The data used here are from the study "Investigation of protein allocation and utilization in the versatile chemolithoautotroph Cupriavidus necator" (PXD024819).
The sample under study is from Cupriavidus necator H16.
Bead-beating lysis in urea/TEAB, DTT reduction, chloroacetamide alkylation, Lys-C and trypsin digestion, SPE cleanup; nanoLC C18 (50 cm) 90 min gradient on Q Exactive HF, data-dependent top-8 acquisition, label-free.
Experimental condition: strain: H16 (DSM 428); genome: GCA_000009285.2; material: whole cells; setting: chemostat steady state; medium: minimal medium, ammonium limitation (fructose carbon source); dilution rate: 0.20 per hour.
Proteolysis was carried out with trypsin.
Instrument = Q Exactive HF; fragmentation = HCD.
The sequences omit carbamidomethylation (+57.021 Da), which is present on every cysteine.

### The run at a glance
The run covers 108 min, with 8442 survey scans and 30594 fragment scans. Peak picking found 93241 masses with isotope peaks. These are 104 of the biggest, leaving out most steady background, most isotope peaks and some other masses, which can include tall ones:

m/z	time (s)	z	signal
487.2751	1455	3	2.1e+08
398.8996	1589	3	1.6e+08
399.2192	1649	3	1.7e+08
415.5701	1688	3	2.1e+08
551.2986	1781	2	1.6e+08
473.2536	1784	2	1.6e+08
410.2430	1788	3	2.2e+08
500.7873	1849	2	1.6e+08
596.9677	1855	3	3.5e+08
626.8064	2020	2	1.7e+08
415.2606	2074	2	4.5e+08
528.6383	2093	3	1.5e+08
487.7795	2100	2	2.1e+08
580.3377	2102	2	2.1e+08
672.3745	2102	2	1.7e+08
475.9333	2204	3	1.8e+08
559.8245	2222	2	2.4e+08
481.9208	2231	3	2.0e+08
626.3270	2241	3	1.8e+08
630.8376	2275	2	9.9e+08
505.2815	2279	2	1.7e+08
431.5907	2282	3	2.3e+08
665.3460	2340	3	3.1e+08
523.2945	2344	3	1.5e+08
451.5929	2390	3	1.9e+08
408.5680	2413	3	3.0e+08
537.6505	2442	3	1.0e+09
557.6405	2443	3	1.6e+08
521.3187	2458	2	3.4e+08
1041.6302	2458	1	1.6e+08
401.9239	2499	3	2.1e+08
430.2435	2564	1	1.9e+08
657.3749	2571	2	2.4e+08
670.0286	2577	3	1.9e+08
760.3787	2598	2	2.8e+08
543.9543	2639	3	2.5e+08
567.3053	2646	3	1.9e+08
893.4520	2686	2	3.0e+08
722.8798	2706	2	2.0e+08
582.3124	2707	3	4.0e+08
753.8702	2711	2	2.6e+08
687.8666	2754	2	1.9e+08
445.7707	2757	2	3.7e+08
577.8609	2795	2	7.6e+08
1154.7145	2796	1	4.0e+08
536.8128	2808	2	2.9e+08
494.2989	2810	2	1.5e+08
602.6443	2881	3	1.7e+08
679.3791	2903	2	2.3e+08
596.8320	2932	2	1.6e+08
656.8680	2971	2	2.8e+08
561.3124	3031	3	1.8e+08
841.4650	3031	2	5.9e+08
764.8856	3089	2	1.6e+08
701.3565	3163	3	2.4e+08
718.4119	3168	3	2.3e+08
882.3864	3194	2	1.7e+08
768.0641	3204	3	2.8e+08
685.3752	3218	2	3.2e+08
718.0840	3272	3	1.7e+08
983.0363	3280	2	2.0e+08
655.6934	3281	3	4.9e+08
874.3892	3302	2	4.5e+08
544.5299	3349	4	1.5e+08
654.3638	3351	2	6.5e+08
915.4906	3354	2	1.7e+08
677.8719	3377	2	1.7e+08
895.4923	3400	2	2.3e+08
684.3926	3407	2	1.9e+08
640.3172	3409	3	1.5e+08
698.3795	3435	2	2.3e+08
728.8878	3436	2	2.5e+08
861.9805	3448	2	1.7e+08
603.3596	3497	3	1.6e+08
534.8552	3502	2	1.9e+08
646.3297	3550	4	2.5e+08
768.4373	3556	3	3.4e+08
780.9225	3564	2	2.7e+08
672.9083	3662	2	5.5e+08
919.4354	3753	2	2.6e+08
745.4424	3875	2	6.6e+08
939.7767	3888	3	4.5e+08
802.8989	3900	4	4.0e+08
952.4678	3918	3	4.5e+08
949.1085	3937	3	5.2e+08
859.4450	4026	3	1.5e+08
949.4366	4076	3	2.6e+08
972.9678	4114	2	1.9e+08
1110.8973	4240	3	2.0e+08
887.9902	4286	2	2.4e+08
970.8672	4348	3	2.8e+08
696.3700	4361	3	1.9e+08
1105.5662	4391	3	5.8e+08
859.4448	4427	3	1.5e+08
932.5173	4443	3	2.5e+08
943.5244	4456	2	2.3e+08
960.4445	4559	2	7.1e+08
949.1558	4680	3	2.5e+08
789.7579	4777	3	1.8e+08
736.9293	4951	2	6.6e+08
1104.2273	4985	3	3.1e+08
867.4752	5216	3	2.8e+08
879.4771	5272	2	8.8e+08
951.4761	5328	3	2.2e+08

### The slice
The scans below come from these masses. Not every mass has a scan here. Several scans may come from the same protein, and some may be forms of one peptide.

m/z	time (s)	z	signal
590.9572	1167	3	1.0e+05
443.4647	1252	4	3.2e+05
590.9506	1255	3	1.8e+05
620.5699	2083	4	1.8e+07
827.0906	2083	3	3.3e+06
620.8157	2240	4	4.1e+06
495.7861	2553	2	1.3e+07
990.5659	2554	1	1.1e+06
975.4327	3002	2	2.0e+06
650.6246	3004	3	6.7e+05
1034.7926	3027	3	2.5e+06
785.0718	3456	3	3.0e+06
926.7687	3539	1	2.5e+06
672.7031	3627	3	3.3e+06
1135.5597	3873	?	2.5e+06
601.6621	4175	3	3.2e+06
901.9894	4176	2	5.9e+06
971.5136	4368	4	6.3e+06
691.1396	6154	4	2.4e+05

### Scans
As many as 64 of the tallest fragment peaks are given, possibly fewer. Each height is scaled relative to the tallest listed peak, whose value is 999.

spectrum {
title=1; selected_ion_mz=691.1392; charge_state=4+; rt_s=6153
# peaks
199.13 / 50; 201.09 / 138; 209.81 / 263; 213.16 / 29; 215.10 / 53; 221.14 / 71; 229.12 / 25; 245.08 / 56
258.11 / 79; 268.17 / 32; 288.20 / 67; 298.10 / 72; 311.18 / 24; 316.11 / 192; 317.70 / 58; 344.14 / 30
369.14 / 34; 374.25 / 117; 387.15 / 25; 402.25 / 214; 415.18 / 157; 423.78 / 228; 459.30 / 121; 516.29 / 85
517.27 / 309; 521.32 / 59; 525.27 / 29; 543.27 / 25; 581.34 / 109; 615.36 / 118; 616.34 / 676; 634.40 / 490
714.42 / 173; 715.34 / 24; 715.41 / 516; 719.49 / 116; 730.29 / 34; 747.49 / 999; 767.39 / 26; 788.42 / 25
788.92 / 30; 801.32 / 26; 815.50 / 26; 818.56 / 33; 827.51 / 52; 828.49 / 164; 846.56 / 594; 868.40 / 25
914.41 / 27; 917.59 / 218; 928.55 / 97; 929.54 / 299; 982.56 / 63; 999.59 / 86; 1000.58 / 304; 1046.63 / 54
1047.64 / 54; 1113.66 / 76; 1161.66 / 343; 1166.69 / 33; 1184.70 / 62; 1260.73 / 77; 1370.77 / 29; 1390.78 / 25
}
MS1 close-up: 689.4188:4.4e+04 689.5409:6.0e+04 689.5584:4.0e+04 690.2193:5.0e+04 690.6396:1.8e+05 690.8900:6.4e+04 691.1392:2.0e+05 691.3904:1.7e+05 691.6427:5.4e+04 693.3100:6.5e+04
Assigned peaks: none
Potential peptides: not identified

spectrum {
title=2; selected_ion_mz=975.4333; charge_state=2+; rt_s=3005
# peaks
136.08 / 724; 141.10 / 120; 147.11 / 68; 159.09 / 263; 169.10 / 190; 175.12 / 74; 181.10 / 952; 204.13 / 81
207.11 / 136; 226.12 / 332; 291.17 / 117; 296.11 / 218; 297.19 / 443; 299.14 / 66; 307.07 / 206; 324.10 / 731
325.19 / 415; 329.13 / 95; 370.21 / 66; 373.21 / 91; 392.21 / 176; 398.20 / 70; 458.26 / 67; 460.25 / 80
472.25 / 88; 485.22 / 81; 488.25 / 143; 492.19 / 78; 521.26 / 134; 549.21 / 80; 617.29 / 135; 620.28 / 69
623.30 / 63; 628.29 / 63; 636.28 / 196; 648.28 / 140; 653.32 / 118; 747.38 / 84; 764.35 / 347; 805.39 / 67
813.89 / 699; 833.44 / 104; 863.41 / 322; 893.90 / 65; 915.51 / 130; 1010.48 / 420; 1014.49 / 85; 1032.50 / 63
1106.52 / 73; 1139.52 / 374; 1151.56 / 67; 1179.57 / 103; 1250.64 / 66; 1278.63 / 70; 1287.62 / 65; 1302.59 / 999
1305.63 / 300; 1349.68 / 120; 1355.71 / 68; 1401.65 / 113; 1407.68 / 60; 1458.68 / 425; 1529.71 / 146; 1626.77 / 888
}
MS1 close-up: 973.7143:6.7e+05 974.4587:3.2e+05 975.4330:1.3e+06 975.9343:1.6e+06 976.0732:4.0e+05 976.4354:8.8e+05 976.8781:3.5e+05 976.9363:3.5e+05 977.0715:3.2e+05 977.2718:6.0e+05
Assigned peaks: y(1) +K at 147.11; y(2) +G at 204.13; y(3) +S at 291.17; y(4) +T at 392.21; y(5) +E at 521.26; y(6) +D at 636.28; y(7) +Q at 764.35; y(8) +V at 863.41; y(9) +F at 1010.48; y(10) +E at 1139.52; y(11) +Y at 1302.59; y(12) +V at 1401.65; y(13) +G at 1458.68; y(14) +A at 1529.71; y(15) +P at 1626.77; y(15)++ at 813.89; y(16)++ +C at 893.90; b(2) +YC at 324.10; b(4) +PA at 492.19; b(5) +G at 549.21; b(6) +V at 648.28; a(2) at 296.11; a(6) at 620.28; int PA-CO at 141.10; int PA at 169.10; int PAG at 226.12; int PAGV at 325.19; int CPA at 329.13; int PAGVY at 488.25; int PAGVYE at 617.29; immonium Y at 136.08
Potential peptides:
1. YCPAGVYEFVQDETSGK (0.99)
From: Electron transfer flavoprotein-ubiquinone oxidoreductase (fixC, Q0KC07)

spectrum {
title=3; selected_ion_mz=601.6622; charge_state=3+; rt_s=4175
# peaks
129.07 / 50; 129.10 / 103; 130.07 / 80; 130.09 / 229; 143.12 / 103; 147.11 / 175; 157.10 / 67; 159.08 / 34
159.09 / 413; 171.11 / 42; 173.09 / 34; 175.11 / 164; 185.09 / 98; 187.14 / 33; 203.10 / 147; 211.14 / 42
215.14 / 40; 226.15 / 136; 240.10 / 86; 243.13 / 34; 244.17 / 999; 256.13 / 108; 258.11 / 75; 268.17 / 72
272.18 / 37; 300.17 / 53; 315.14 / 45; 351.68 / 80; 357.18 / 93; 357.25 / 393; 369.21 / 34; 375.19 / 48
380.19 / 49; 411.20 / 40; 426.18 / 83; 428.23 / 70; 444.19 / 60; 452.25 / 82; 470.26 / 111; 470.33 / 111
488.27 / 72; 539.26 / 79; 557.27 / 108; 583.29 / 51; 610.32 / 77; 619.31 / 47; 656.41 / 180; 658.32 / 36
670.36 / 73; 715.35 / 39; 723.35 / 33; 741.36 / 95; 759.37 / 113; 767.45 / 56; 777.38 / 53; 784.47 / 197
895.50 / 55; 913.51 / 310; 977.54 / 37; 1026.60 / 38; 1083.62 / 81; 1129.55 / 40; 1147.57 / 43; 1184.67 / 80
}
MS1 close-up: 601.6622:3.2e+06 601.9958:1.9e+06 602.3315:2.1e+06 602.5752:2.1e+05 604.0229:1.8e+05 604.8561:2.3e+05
Assigned peaks: y(1) +K at 147.11; y(2) +P at 244.17; y(3) +L at 357.25; y(4) +L at 470.33; y(5) +W at 656.41; y(6) +Q at 784.47; y(7) +E at 913.51; y(8) +I at 1026.60; y(9) +G at 1083.62; y(10) +T at 1184.67; b(2) +TT at 203.10; b(4) +AT at 375.19; b(5) +L at 488.27; b(6) +M at 619.31; b(8) +TG at 777.38; b(11) +IEQ at 1147.57; y(1)-H2O at 129.10; y(1)-NH3 at 130.09; y(2)-H2O at 226.15; y(6)-NH3 at 767.45; y(7)-H2O at 895.50; b(2)-H2O at 185.09; b(3)-H2O at 256.13; b(4)-H2O at 357.18; b(5)-H2O at 470.26; b(8)-H2O at 759.37; b(11)-H2O at 1129.55; a(2) at 175.11; int GI-CO at 143.12; int TG at 159.08; int GI at 171.11; int TA at 173.09; int TL-CO at 187.14; int LP at 211.14; int TL at 215.14; int EQ-H2O at 240.10; int IE at 243.13; int EQ at 258.11; int WL-CO at 272.18; int WL at 300.17; int QW at 315.14; int EQW-H2O at 426.18; int QWL at 428.23; int EQW at 444.19; int IEQW at 557.27; immonium W at 159.09
Potential peptides:
1. TTATLMTGIEQWLLPK (0.99)
From: Electron transfer flavoprotein-ubiquinone oxidoreductase (fixC, Q0KC07)

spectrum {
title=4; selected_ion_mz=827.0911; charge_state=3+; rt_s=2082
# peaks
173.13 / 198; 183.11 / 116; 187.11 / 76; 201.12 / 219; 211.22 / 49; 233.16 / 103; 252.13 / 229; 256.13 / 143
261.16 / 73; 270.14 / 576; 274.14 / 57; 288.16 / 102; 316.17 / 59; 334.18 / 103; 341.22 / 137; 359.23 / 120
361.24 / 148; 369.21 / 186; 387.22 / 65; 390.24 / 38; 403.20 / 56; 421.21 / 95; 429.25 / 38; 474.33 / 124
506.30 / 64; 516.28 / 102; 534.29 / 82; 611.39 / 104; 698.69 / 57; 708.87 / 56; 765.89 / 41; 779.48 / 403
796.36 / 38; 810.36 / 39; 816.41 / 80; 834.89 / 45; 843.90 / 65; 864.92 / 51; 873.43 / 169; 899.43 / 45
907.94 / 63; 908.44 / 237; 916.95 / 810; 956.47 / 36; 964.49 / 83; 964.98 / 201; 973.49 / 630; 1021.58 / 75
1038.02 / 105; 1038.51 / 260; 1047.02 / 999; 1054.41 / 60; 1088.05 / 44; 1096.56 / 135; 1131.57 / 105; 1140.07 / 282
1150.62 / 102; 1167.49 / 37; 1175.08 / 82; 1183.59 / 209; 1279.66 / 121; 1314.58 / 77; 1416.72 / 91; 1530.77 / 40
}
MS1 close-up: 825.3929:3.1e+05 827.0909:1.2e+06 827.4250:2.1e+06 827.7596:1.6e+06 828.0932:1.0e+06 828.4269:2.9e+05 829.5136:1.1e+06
Assigned peaks: y(3) +TLK at 361.24; y(4) +L at 474.33; y(5) +H at 611.39; y(7) +PA at 779.48; y(7)++ at 390.24; y(9) +NQ at 1021.58; y(10) +E at 1150.62; y(11) +E at 1279.66; y(12) +H at 1416.72; y(12)++ at 708.87; y(13) +N at 1530.77; y(13)++ at 765.89; y(14)++ +T at 816.41; y(15)++ +N at 873.43; y(16)++ +S at 916.95; y(17)++ +I at 973.49; y(18)++ +F at 1047.02; y(19)++ +V at 1096.56; y(20)++ +S at 1140.07; y(21)++ +S at 1183.59; b(2) +LS at 201.12; b(3) +S at 288.16; b(4) +V at 387.22; b(5) +F at 534.29; y(15)-NH3++ at 864.92; y(16)-H2O++ at 907.94; y(16)-NH3++ at 908.44; y(17)-H2O++ at 964.49; y(17)-NH3++ at 964.98; y(18)-H2O++ at 1038.02; y(18)-NH3++ at 1038.51; y(19)-NH3++ at 1088.05; y(20)-NH3++ at 1131.57; y(21)-NH3++ at 1175.08; b(2)-H2O at 183.11; b(3)-H2O at 270.14; b(4)-H2O at 369.21; b(5)-H2O at 516.28; a(2) at 173.13; a(4) at 359.23; a(5) at 506.30; int SV at 187.11; int FI-CO at 233.16; int SSV-H2O at 256.13; int FI at 261.16; int SSV at 274.14; int SVF-H2O at 316.17; int SVF at 334.18; int SSVF at 421.21
Potential peptides:
1. LSSVFISNTNHEENQPAHLTLK (0.99)
From: Electron transfer flavoprotein-ubiquinone oxidoreductase (fixC, Q0KC07)

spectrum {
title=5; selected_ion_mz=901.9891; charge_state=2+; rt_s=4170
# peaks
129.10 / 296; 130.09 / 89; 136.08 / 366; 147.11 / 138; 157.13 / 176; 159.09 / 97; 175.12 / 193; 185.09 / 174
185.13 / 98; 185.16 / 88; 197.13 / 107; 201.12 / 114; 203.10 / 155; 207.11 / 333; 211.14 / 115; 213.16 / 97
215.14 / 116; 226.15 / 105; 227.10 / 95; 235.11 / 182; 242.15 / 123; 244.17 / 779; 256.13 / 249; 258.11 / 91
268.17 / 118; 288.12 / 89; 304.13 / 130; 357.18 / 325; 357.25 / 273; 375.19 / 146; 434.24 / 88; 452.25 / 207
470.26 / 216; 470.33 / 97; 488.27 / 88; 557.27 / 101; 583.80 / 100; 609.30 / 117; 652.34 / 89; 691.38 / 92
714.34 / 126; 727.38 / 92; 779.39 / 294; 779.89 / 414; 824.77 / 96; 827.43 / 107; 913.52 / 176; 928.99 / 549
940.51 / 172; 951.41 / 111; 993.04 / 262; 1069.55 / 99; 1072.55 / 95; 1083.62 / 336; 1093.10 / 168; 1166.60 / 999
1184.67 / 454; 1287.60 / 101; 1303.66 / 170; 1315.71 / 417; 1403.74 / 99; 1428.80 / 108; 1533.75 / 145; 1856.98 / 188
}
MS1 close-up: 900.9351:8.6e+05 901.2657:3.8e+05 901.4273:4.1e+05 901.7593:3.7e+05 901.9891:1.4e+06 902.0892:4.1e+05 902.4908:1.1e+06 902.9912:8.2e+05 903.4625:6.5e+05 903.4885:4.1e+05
The same neutral mass as scan 3, at another charge and at about the same time. Recurring here: scan 3's b(5), y(1), y(2), y(3), y(4), y(7), y(9) and y(10).
Assigned peaks: y(1) +K at 147.11; y(2) +P at 244.17; y(3) +L at 357.25; y(4) +L at 470.33; y(7) +EQW at 913.52; y(9) +GI at 1083.62; y(10) +T at 1184.67; y(11) +M at 1315.71; y(12) +L at 1428.80; b(2) +TT at 203.10; b(4) +AT at 375.19; b(5) +L at 488.27; y(1)-H2O at 129.10; y(1)-NH3 at 130.09; y(2)-H2O at 226.15; b(2)-H2O at 185.09; b(3)-H2O at 256.13; b(4)-H2O at 357.18; b(5)-H2O at 470.26; int IEQW at 557.27; immonium W at 159.09
Potential peptides:
1. TTATLMTGIEQWLLPK (0.99)
From: Electron transfer flavoprotein-ubiquinone oxidoreductase (fixC, Q0KC07)

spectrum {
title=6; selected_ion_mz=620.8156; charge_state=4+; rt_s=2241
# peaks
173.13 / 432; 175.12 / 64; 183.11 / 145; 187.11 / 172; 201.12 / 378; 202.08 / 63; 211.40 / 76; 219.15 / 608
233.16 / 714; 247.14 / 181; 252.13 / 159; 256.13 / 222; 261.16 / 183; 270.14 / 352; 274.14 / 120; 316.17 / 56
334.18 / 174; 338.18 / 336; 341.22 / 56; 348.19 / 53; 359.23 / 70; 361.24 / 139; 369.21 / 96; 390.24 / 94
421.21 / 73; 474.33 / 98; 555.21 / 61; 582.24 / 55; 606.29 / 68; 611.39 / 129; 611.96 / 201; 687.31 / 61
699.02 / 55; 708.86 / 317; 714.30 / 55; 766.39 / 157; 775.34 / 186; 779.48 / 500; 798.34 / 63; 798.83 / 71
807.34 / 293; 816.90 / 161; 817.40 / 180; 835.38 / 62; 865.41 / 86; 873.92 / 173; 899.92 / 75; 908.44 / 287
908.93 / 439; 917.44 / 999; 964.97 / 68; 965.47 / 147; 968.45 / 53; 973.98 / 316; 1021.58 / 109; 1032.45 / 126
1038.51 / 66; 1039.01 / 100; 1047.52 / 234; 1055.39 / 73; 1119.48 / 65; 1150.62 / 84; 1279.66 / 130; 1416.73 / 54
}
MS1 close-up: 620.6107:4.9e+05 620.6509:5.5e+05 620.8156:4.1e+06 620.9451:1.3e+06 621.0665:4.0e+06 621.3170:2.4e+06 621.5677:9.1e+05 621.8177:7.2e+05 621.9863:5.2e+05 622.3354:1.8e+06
Against scan 4, this peptide measures about 0.98 Da heavier. Shared peaks include that scan's y(5), y(7), y(7)++, y(9), y(10), y(11), y(12) and y(12)++. Shifted by that mass, divided by the ion's charge: scan 4's y(14)++ to 816.90, y(15)++ to 873.92, y(16)++ to 917.44, y(17)++ to 973.98, y(18)++ to 1047.52.
Assigned peaks: y(3) +TLK at 361.24; y(4) +L at 474.33; y(5) +H at 611.39; y(7) +PA at 779.48; y(7)++ at 390.24; y(9) +NQ at 1021.58; y(10) +E at 1150.62; y(11) +E at 1279.66; y(12) +H at 1416.73; y(12)++ at 708.86; y(14)++ +TN[Deamidated] at 816.90; y(15)++ +N at 873.92; y(16)++ +S at 917.44; y(16)+++ at 611.96; y(17)++ +I at 973.98; y(18)++ +F at 1047.52; b(2) +LS at 201.12; b(16)++ at 899.92; y(15)-NH3++ at 865.41; y(16)-H2O++ at 908.44; y(16)-NH3++ at 908.93; y(17)-H2O++ at 964.97; y(17)-NH3++ at 965.47; y(18)-H2O++ at 1038.51; y(18)-NH3++ at 1039.01; b(2)-H2O at 183.11; b(3)-H2O at 270.14; b(4)-H2O at 369.21; a(2) at 173.13; int SV at 187.11; int SN at 202.08; int VF-CO at 219.15; int FI-CO at 233.16; int VF at 247.14; int SSV-H2O at 256.13; int FI at 261.16; int SSV at 274.14; int SVF-H2O at 316.17; int SVF at 334.18; int FIS at 348.19; int SSVF at 421.21; y(14)++ isotope at 817.40
Potential peptides:
1. LSSVFISNTN[Deamidated]HEENQPAHLTLK (0.95)
From: Electron transfer flavoprotein-ubiquinone oxidoreductase (fixC, Q0KC07)

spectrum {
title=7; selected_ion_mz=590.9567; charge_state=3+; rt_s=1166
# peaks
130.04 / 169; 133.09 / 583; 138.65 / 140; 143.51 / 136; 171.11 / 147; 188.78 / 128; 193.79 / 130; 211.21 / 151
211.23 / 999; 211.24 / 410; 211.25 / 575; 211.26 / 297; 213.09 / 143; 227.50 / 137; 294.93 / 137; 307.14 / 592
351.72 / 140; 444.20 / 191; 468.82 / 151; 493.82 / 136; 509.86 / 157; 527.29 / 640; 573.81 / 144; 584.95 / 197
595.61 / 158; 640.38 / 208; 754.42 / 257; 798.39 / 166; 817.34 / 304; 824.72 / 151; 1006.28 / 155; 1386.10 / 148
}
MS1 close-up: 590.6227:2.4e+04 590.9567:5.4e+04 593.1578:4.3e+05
Assigned peaks: y(2) +CK at 307.14; y(3) +H at 444.20; y(6) +NCV at 817.34; b(4) at 527.29; b(5) +I at 640.38; b(6) +N at 754.42; prec-NH3+++ at 584.95
Potential peptides:
1. ERLQINAQNCVHCK picked at isotope +1 (0.90)
From: Electron transfer flavoprotein-ubiquinone oxidoreductase (fixC, Q0KC07)

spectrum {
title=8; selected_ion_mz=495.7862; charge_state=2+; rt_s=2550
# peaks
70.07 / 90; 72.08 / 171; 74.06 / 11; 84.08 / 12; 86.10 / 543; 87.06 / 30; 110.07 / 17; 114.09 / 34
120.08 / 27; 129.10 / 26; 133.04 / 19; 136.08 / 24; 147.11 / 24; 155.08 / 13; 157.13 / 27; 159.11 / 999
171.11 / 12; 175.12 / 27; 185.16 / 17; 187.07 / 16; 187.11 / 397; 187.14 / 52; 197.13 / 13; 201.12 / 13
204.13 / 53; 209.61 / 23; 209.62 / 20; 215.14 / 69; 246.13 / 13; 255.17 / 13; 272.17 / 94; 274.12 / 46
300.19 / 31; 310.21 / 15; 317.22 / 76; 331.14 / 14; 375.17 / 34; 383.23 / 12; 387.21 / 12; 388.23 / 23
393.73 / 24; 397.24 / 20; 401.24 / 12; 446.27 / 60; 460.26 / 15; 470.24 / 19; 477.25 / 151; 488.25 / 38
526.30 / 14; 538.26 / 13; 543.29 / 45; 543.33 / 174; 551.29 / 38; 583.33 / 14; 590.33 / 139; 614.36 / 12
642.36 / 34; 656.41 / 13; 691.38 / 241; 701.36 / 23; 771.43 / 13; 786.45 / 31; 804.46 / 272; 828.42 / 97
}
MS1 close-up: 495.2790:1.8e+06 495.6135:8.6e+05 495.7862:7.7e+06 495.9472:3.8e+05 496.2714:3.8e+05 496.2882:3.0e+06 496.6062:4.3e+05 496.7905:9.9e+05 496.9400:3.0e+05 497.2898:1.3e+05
Assigned peaks: y(1) +K at 147.11; y(2) +G at 204.13; y(3) +L at 317.22; y(4) +C at 477.25; y(5) +I at 590.33; y(6) +T at 691.38; y(7) +L at 804.46; b(2) +SV at 187.11; b(3) +L at 300.19; b(4) +T at 401.24; y(1)-H2O at 129.10; y(7)-H2O at 786.45; y(7)-H2O++ at 393.73; b(4)-H2O at 383.23; a(2) at 159.11; int LG at 171.11; int LT-CO at 187.14; int LT-H2O at 197.13; int LT at 215.14; int IC-CO at 246.13; int IC at 274.12; int CLG at 331.14; int TIC at 375.17; int ICL at 387.21; int LTIC at 488.25; immonium V at 72.08; immonium T at 74.06; immonium K-NH3 at 84.08; immonium L/I at 86.10; immonium C(cam) at 133.04
Potential peptides:
1. SVLTICLGK (0.99)
From: dCTP deaminase (dcd, Q0K7L4)

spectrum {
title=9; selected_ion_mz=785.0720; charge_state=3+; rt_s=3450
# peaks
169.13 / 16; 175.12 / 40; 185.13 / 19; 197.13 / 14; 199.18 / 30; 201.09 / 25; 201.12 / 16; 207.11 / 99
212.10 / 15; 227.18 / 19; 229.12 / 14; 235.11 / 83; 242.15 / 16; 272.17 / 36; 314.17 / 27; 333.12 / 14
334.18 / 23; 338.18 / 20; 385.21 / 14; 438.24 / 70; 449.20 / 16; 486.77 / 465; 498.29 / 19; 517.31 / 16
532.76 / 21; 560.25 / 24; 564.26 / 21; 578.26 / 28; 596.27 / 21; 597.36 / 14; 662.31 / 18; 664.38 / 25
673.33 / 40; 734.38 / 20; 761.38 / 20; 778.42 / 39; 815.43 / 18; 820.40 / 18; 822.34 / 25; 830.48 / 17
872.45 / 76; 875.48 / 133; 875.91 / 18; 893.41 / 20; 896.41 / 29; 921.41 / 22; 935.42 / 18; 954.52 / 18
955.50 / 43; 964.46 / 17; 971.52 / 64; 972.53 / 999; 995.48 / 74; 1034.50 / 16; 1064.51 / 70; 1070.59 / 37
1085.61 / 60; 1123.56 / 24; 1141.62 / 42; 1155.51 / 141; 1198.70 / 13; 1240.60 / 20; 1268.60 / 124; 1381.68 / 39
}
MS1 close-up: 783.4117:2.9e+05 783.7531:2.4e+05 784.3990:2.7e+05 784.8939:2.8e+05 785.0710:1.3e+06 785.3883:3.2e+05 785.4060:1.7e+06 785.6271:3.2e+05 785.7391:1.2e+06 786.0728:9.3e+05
Assigned peaks: y(1) +R at 175.12; y(6) at 664.38; y(7) +N at 778.42; y(8) +P at 875.48; y(8)++ at 438.24; y(9) +P at 972.53; y(9)++ at 486.77; y(10) +I at 1085.61; y(11) +I at 1198.70; y(15)++ at 815.43; b(2) +SF at 235.11; b(3) +V at 334.18; b(4) +D at 449.20; b(5) +F at 596.27; b(8) +KGD at 896.41; b(9) +V at 995.48; b(10) +C at 1155.51; b(10)++ at 578.26; b(11) +I at 1268.60; b(12) +I at 1381.68; y(9)-H2O at 954.52; y(9)-NH3 at 955.50; a(2) at 207.11; a(11) at 1240.60; int AL at 185.13; int II-CO at 199.18; int PN at 212.10; int II at 227.18
Potential peptides:
1. SFVDFKGDVCIIPPNSFALAR (0.98)
From: dCTP deaminase (dcd, Q0K7L4)

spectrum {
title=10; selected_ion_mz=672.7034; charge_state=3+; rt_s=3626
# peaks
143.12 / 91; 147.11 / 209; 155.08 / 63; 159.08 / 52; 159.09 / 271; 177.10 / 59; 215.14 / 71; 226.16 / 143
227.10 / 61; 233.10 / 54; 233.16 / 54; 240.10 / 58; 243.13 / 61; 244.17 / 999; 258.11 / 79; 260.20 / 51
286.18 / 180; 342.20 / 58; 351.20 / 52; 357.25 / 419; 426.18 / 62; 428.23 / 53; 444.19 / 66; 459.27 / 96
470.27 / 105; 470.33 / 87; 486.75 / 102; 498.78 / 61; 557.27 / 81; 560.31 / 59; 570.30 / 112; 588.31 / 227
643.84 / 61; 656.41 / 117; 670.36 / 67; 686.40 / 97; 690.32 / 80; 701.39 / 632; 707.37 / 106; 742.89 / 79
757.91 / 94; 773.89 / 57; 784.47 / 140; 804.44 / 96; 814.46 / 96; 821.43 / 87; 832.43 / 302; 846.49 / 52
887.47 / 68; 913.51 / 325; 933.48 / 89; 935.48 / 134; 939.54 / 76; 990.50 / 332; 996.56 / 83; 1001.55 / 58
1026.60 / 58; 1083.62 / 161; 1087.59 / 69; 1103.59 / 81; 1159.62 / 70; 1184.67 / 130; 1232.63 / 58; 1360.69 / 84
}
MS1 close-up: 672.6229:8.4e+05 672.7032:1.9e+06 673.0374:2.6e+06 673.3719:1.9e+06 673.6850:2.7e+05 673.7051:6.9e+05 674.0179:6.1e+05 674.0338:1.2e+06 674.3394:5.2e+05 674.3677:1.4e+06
Against scan 3, this peptide measures about 213.12 Da heavier. Shared peaks include scan 3's y(3), y(4), y(5), y(6), y(7), y(8), y(9) and y(10). Moved by the same mass: scan 3's b(4) to 588.31 (b(6) here), b(5) to 701.39 (b(7) here), b(6) to 832.43 (b(8) here), b(8) to 990.50 (b(10) here), b(11) to 1360.69 (b(13) here).
Assigned peaks: y(1) +K at 147.11; y(2) +P at 244.17; y(3) +L at 357.25; y(4) +L at 470.33; y(5) +W at 656.41; y(6) +Q at 784.47; y(7) +E at 913.51; y(8) +I at 1026.60; y(9) +G at 1083.62; y(10) +T at 1184.67; b(6) at 588.31; b(7) +L at 701.39; b(7)++ at 351.20; b(8) +M at 832.43; b(9) +T at 933.48; b(10) +G at 990.50; b(11) +I at 1103.59; b(12) +E at 1232.63; b(13) +Q at 1360.69; b(14)++ +W at 773.89; y(2)-H2O at 226.16; b(6)-H2O at 570.30; b(7)-H2O++ at 342.20; b(10)-H2O++ at 486.75; b(15)-H2O++ at 821.43; a(8) at 804.44; int TG at 159.08; int TL at 215.14; int MT at 233.10; int EQ-H2O at 240.10; int IE at 243.13; int EQ at 258.11; int ATL at 286.18; int EQW-H2O at 426.18; int QWL at 428.23; int EQW at 444.19; int IEQW at 557.27; immonium W at 159.09
Potential peptides:
1. GRTTATLMTGIEQWLLPK (0.99)
From: Electron transfer flavoprotein-ubiquinone oxidoreductase (fixC, Q0KC07)

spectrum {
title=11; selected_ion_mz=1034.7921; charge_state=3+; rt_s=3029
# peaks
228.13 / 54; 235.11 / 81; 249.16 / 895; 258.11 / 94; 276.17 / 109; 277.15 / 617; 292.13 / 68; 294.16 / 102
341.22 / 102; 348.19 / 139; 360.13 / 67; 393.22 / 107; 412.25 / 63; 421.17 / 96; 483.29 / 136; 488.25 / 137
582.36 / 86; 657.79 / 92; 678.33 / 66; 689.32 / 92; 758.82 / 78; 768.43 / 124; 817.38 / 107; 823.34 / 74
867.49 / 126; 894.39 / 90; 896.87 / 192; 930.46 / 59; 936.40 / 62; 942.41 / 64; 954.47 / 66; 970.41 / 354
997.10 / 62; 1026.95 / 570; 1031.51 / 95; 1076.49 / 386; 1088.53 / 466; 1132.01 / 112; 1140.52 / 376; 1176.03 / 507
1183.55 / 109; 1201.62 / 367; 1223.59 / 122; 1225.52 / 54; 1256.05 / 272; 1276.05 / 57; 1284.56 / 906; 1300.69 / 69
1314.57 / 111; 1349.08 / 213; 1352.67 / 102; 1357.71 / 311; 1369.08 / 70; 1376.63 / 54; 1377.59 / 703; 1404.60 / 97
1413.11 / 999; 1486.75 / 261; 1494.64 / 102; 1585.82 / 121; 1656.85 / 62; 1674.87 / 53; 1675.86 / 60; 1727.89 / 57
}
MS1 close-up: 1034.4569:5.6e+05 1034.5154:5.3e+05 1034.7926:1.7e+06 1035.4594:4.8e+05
Assigned peaks: y(10) at 1314.57; y(10)++ at 657.79; y(12)++ +SD at 758.82; y(13)++ +E at 823.34; y(14)++ +F at 896.87; y(15)++ +F at 970.41; y(16)++ +L at 1026.95; y(17)++ +V at 1076.49; y(18)++ +Q at 1140.52; y(19)++ +A at 1176.03; y(20)++ +C at 1256.05; y(21)++ +G at 1284.56; y(22)++ +E at 1349.08; y(23)++ +G at 1377.59; y(24)++ +A at 1413.11; y(24)+++ at 942.41; y(25)++ +Y at 1494.64; b(2) +IY at 277.15; b(3) +A at 348.19; y(5)-H2O at 678.33; y(18)-NH3++ at 1132.01; y(21)-NH3++ at 1276.05; y(23)-NH3++ at 1369.08; y(24)-NH3++ at 1404.60; a(2) at 249.16; int QV at 228.13; int YA at 235.11; int AGE at 258.11; int YAG at 292.13; int QVL at 341.22; int CAQ at 360.13; int AQVL at 412.25; int YAGE at 421.17
Potential peptides:
1. IYAGEGCAQVLFFESDEVCETSYRDR picked at isotope +1 (0.99)
From: dCTP deaminase (dcd, Q0K7L4)

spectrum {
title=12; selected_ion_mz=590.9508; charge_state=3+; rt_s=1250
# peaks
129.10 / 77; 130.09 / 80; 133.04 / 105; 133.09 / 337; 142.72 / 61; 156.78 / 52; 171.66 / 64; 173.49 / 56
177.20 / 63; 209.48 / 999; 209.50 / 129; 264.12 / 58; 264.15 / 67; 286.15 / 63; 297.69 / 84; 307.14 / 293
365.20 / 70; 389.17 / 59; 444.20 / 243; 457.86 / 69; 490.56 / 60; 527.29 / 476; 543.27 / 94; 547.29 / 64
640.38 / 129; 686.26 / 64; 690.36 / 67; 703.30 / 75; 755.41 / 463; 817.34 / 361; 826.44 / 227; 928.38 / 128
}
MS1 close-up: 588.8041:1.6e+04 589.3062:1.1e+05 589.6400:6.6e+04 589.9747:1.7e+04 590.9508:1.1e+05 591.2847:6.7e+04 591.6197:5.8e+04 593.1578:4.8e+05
Assigned peaks: y(2) +CK at 307.14; y(3) +H at 444.20; y(4) +V at 543.27; y(5) +C at 703.30; y(6) +N at 817.34; b(2) +ER at 286.15; b(4) +LQ at 527.29; b(4)++ at 264.15; b(5) +I at 640.38; b(6) +N[Deamidated] at 755.41; b(7) +A at 826.44; y(1)-H2O at 129.10; y(1)-NH3 at 130.09; y(7)-NH3 at 928.38; immonium C(cam) at 133.04
Potential peptides:
1. ERLQIN[Deamidated]AQNCVHCK (0.90)
From: Electron transfer flavoprotein-ubiquinone oxidoreductase (fixC, Q0KC07)

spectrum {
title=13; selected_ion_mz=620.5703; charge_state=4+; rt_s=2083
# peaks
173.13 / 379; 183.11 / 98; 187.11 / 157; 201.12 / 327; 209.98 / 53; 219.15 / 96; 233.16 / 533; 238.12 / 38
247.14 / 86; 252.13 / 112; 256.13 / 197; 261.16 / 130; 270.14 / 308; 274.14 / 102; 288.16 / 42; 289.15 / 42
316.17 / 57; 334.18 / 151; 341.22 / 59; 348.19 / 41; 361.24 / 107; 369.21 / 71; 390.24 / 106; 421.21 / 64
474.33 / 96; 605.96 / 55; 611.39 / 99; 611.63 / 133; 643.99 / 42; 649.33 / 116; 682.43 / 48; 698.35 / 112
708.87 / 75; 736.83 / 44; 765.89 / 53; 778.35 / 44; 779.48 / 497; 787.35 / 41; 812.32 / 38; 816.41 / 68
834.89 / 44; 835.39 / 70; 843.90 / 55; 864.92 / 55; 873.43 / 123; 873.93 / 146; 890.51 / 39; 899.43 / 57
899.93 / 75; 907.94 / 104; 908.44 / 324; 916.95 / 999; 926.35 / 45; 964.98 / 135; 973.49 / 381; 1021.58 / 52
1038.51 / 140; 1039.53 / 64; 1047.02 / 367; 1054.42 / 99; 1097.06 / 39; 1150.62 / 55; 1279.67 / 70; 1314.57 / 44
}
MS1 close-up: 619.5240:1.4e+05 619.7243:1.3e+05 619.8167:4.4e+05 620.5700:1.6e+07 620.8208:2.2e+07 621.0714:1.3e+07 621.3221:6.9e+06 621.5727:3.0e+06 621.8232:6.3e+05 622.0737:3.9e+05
Same neutral mass as scan 4, at another charge and at about the same time. Shared peaks include that scan's y(11), y(12)++, y(13)++, y(14)++, y(15)++, y(16)++, y(17)++ and y(18)++.
Assigned peaks: y(3) +TLK at 361.24; y(4) +L at 474.33; y(5) +H at 611.39; y(6) +A at 682.43; y(7) +P at 779.48; y(7)++ at 390.24; y(9) +NQ at 1021.58; y(10) +E at 1150.62; y(11) +E at 1279.67; y(12)++ +H at 708.87; y(13)++ +N at 765.89; y(14)++ +T at 816.41; y(15)++ +N at 873.43; y(16)++ +S at 916.95; y(16)+++ at 611.63; y(17)++ +I at 973.49; y(17)+++ at 649.33; y(18)++ +F at 1047.02; y(18)+++ at 698.35; b(2) +LS at 201.12; b(3) +S at 288.16; b(16)++ at 899.43; y(8)-NH3 at 890.51; y(15)-NH3++ at 864.92; y(16)-H2O++ at 907.94; y(16)-NH3++ at 908.44; y(17)-NH3++ at 964.98; y(18)-NH3++ at 1038.51; b(2)-H2O at 183.11; b(3)-H2O at 270.14; b(4)-H2O at 369.21; a(2) at 173.13; int SV at 187.11; int VF-CO at 219.15; int FI-CO at 233.16; int VF at 247.14; int SSV-H2O at 256.13; int FI at 261.16; int SSV at 274.14; int SVF-H2O at 316.17; int SVF at 334.18; int FIS at 348.19; int SSVF at 421.21; y(15)++ isotope at 873.93; b(16)++ isotope at 899.93
Potential peptides:
1. LSSVFISNTNHEENQPAHLTLK (0.99)
From: Electron transfer flavoprotein-ubiquinone oxidoreductase (fixC, Q0KC07)

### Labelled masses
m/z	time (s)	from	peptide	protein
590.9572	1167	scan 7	ERLQINAQNCVHCK picked at isotope +1	fixC
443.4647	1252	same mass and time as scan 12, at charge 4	ERLQIN[Deamidated]AQNCVHCK	fixC
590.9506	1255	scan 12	ERLQIN[Deamidated]AQNCVHCK	fixC
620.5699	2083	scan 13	LSSVFISNTNHEENQPAHLTLK	fixC
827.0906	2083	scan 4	LSSVFISNTNHEENQPAHLTLK	fixC
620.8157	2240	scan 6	LSSVFISNTN[Deamidated]HEENQPAHLTLK	fixC
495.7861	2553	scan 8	SVLTICLGK	dcd
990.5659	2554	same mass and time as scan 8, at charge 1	SVLTICLGK	dcd
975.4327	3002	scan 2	YCPAGVYEFVQDETSGK	fixC
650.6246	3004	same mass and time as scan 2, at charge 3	YCPAGVYEFVQDETSGK	fixC
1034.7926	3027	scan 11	IYAGEGCAQVLFFESDEVCETSYRDR picked at isotope +1	dcd
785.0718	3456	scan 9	SFVDFKGDVCIIPPNSFALAR	dcd
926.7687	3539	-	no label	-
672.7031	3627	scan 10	GRTTATLMTGIEQWLLPK	fixC
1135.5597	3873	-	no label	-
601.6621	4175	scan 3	TTATLMTGIEQWLLPK	fixC
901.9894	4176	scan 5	TTATLMTGIEQWLLPK	fixC
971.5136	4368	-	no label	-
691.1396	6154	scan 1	no label	-

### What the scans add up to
- Scans 2, 3, 4, 5, 6, 7, 10, 12 and 13: 5 peptides of Electron transfer flavoprotein-ubiquinone oxidoreductase (fixC, Q0KC07). These scans cover residues 404-421, 464-485 and 505-535 of its 562 residues.
- Scans 8, 9 and 11: 3 peptides of dCTP deaminase (dcd, Q0K7L4). These scans cover residues 73-93, 103-111 and 148-173 of its 188 residues.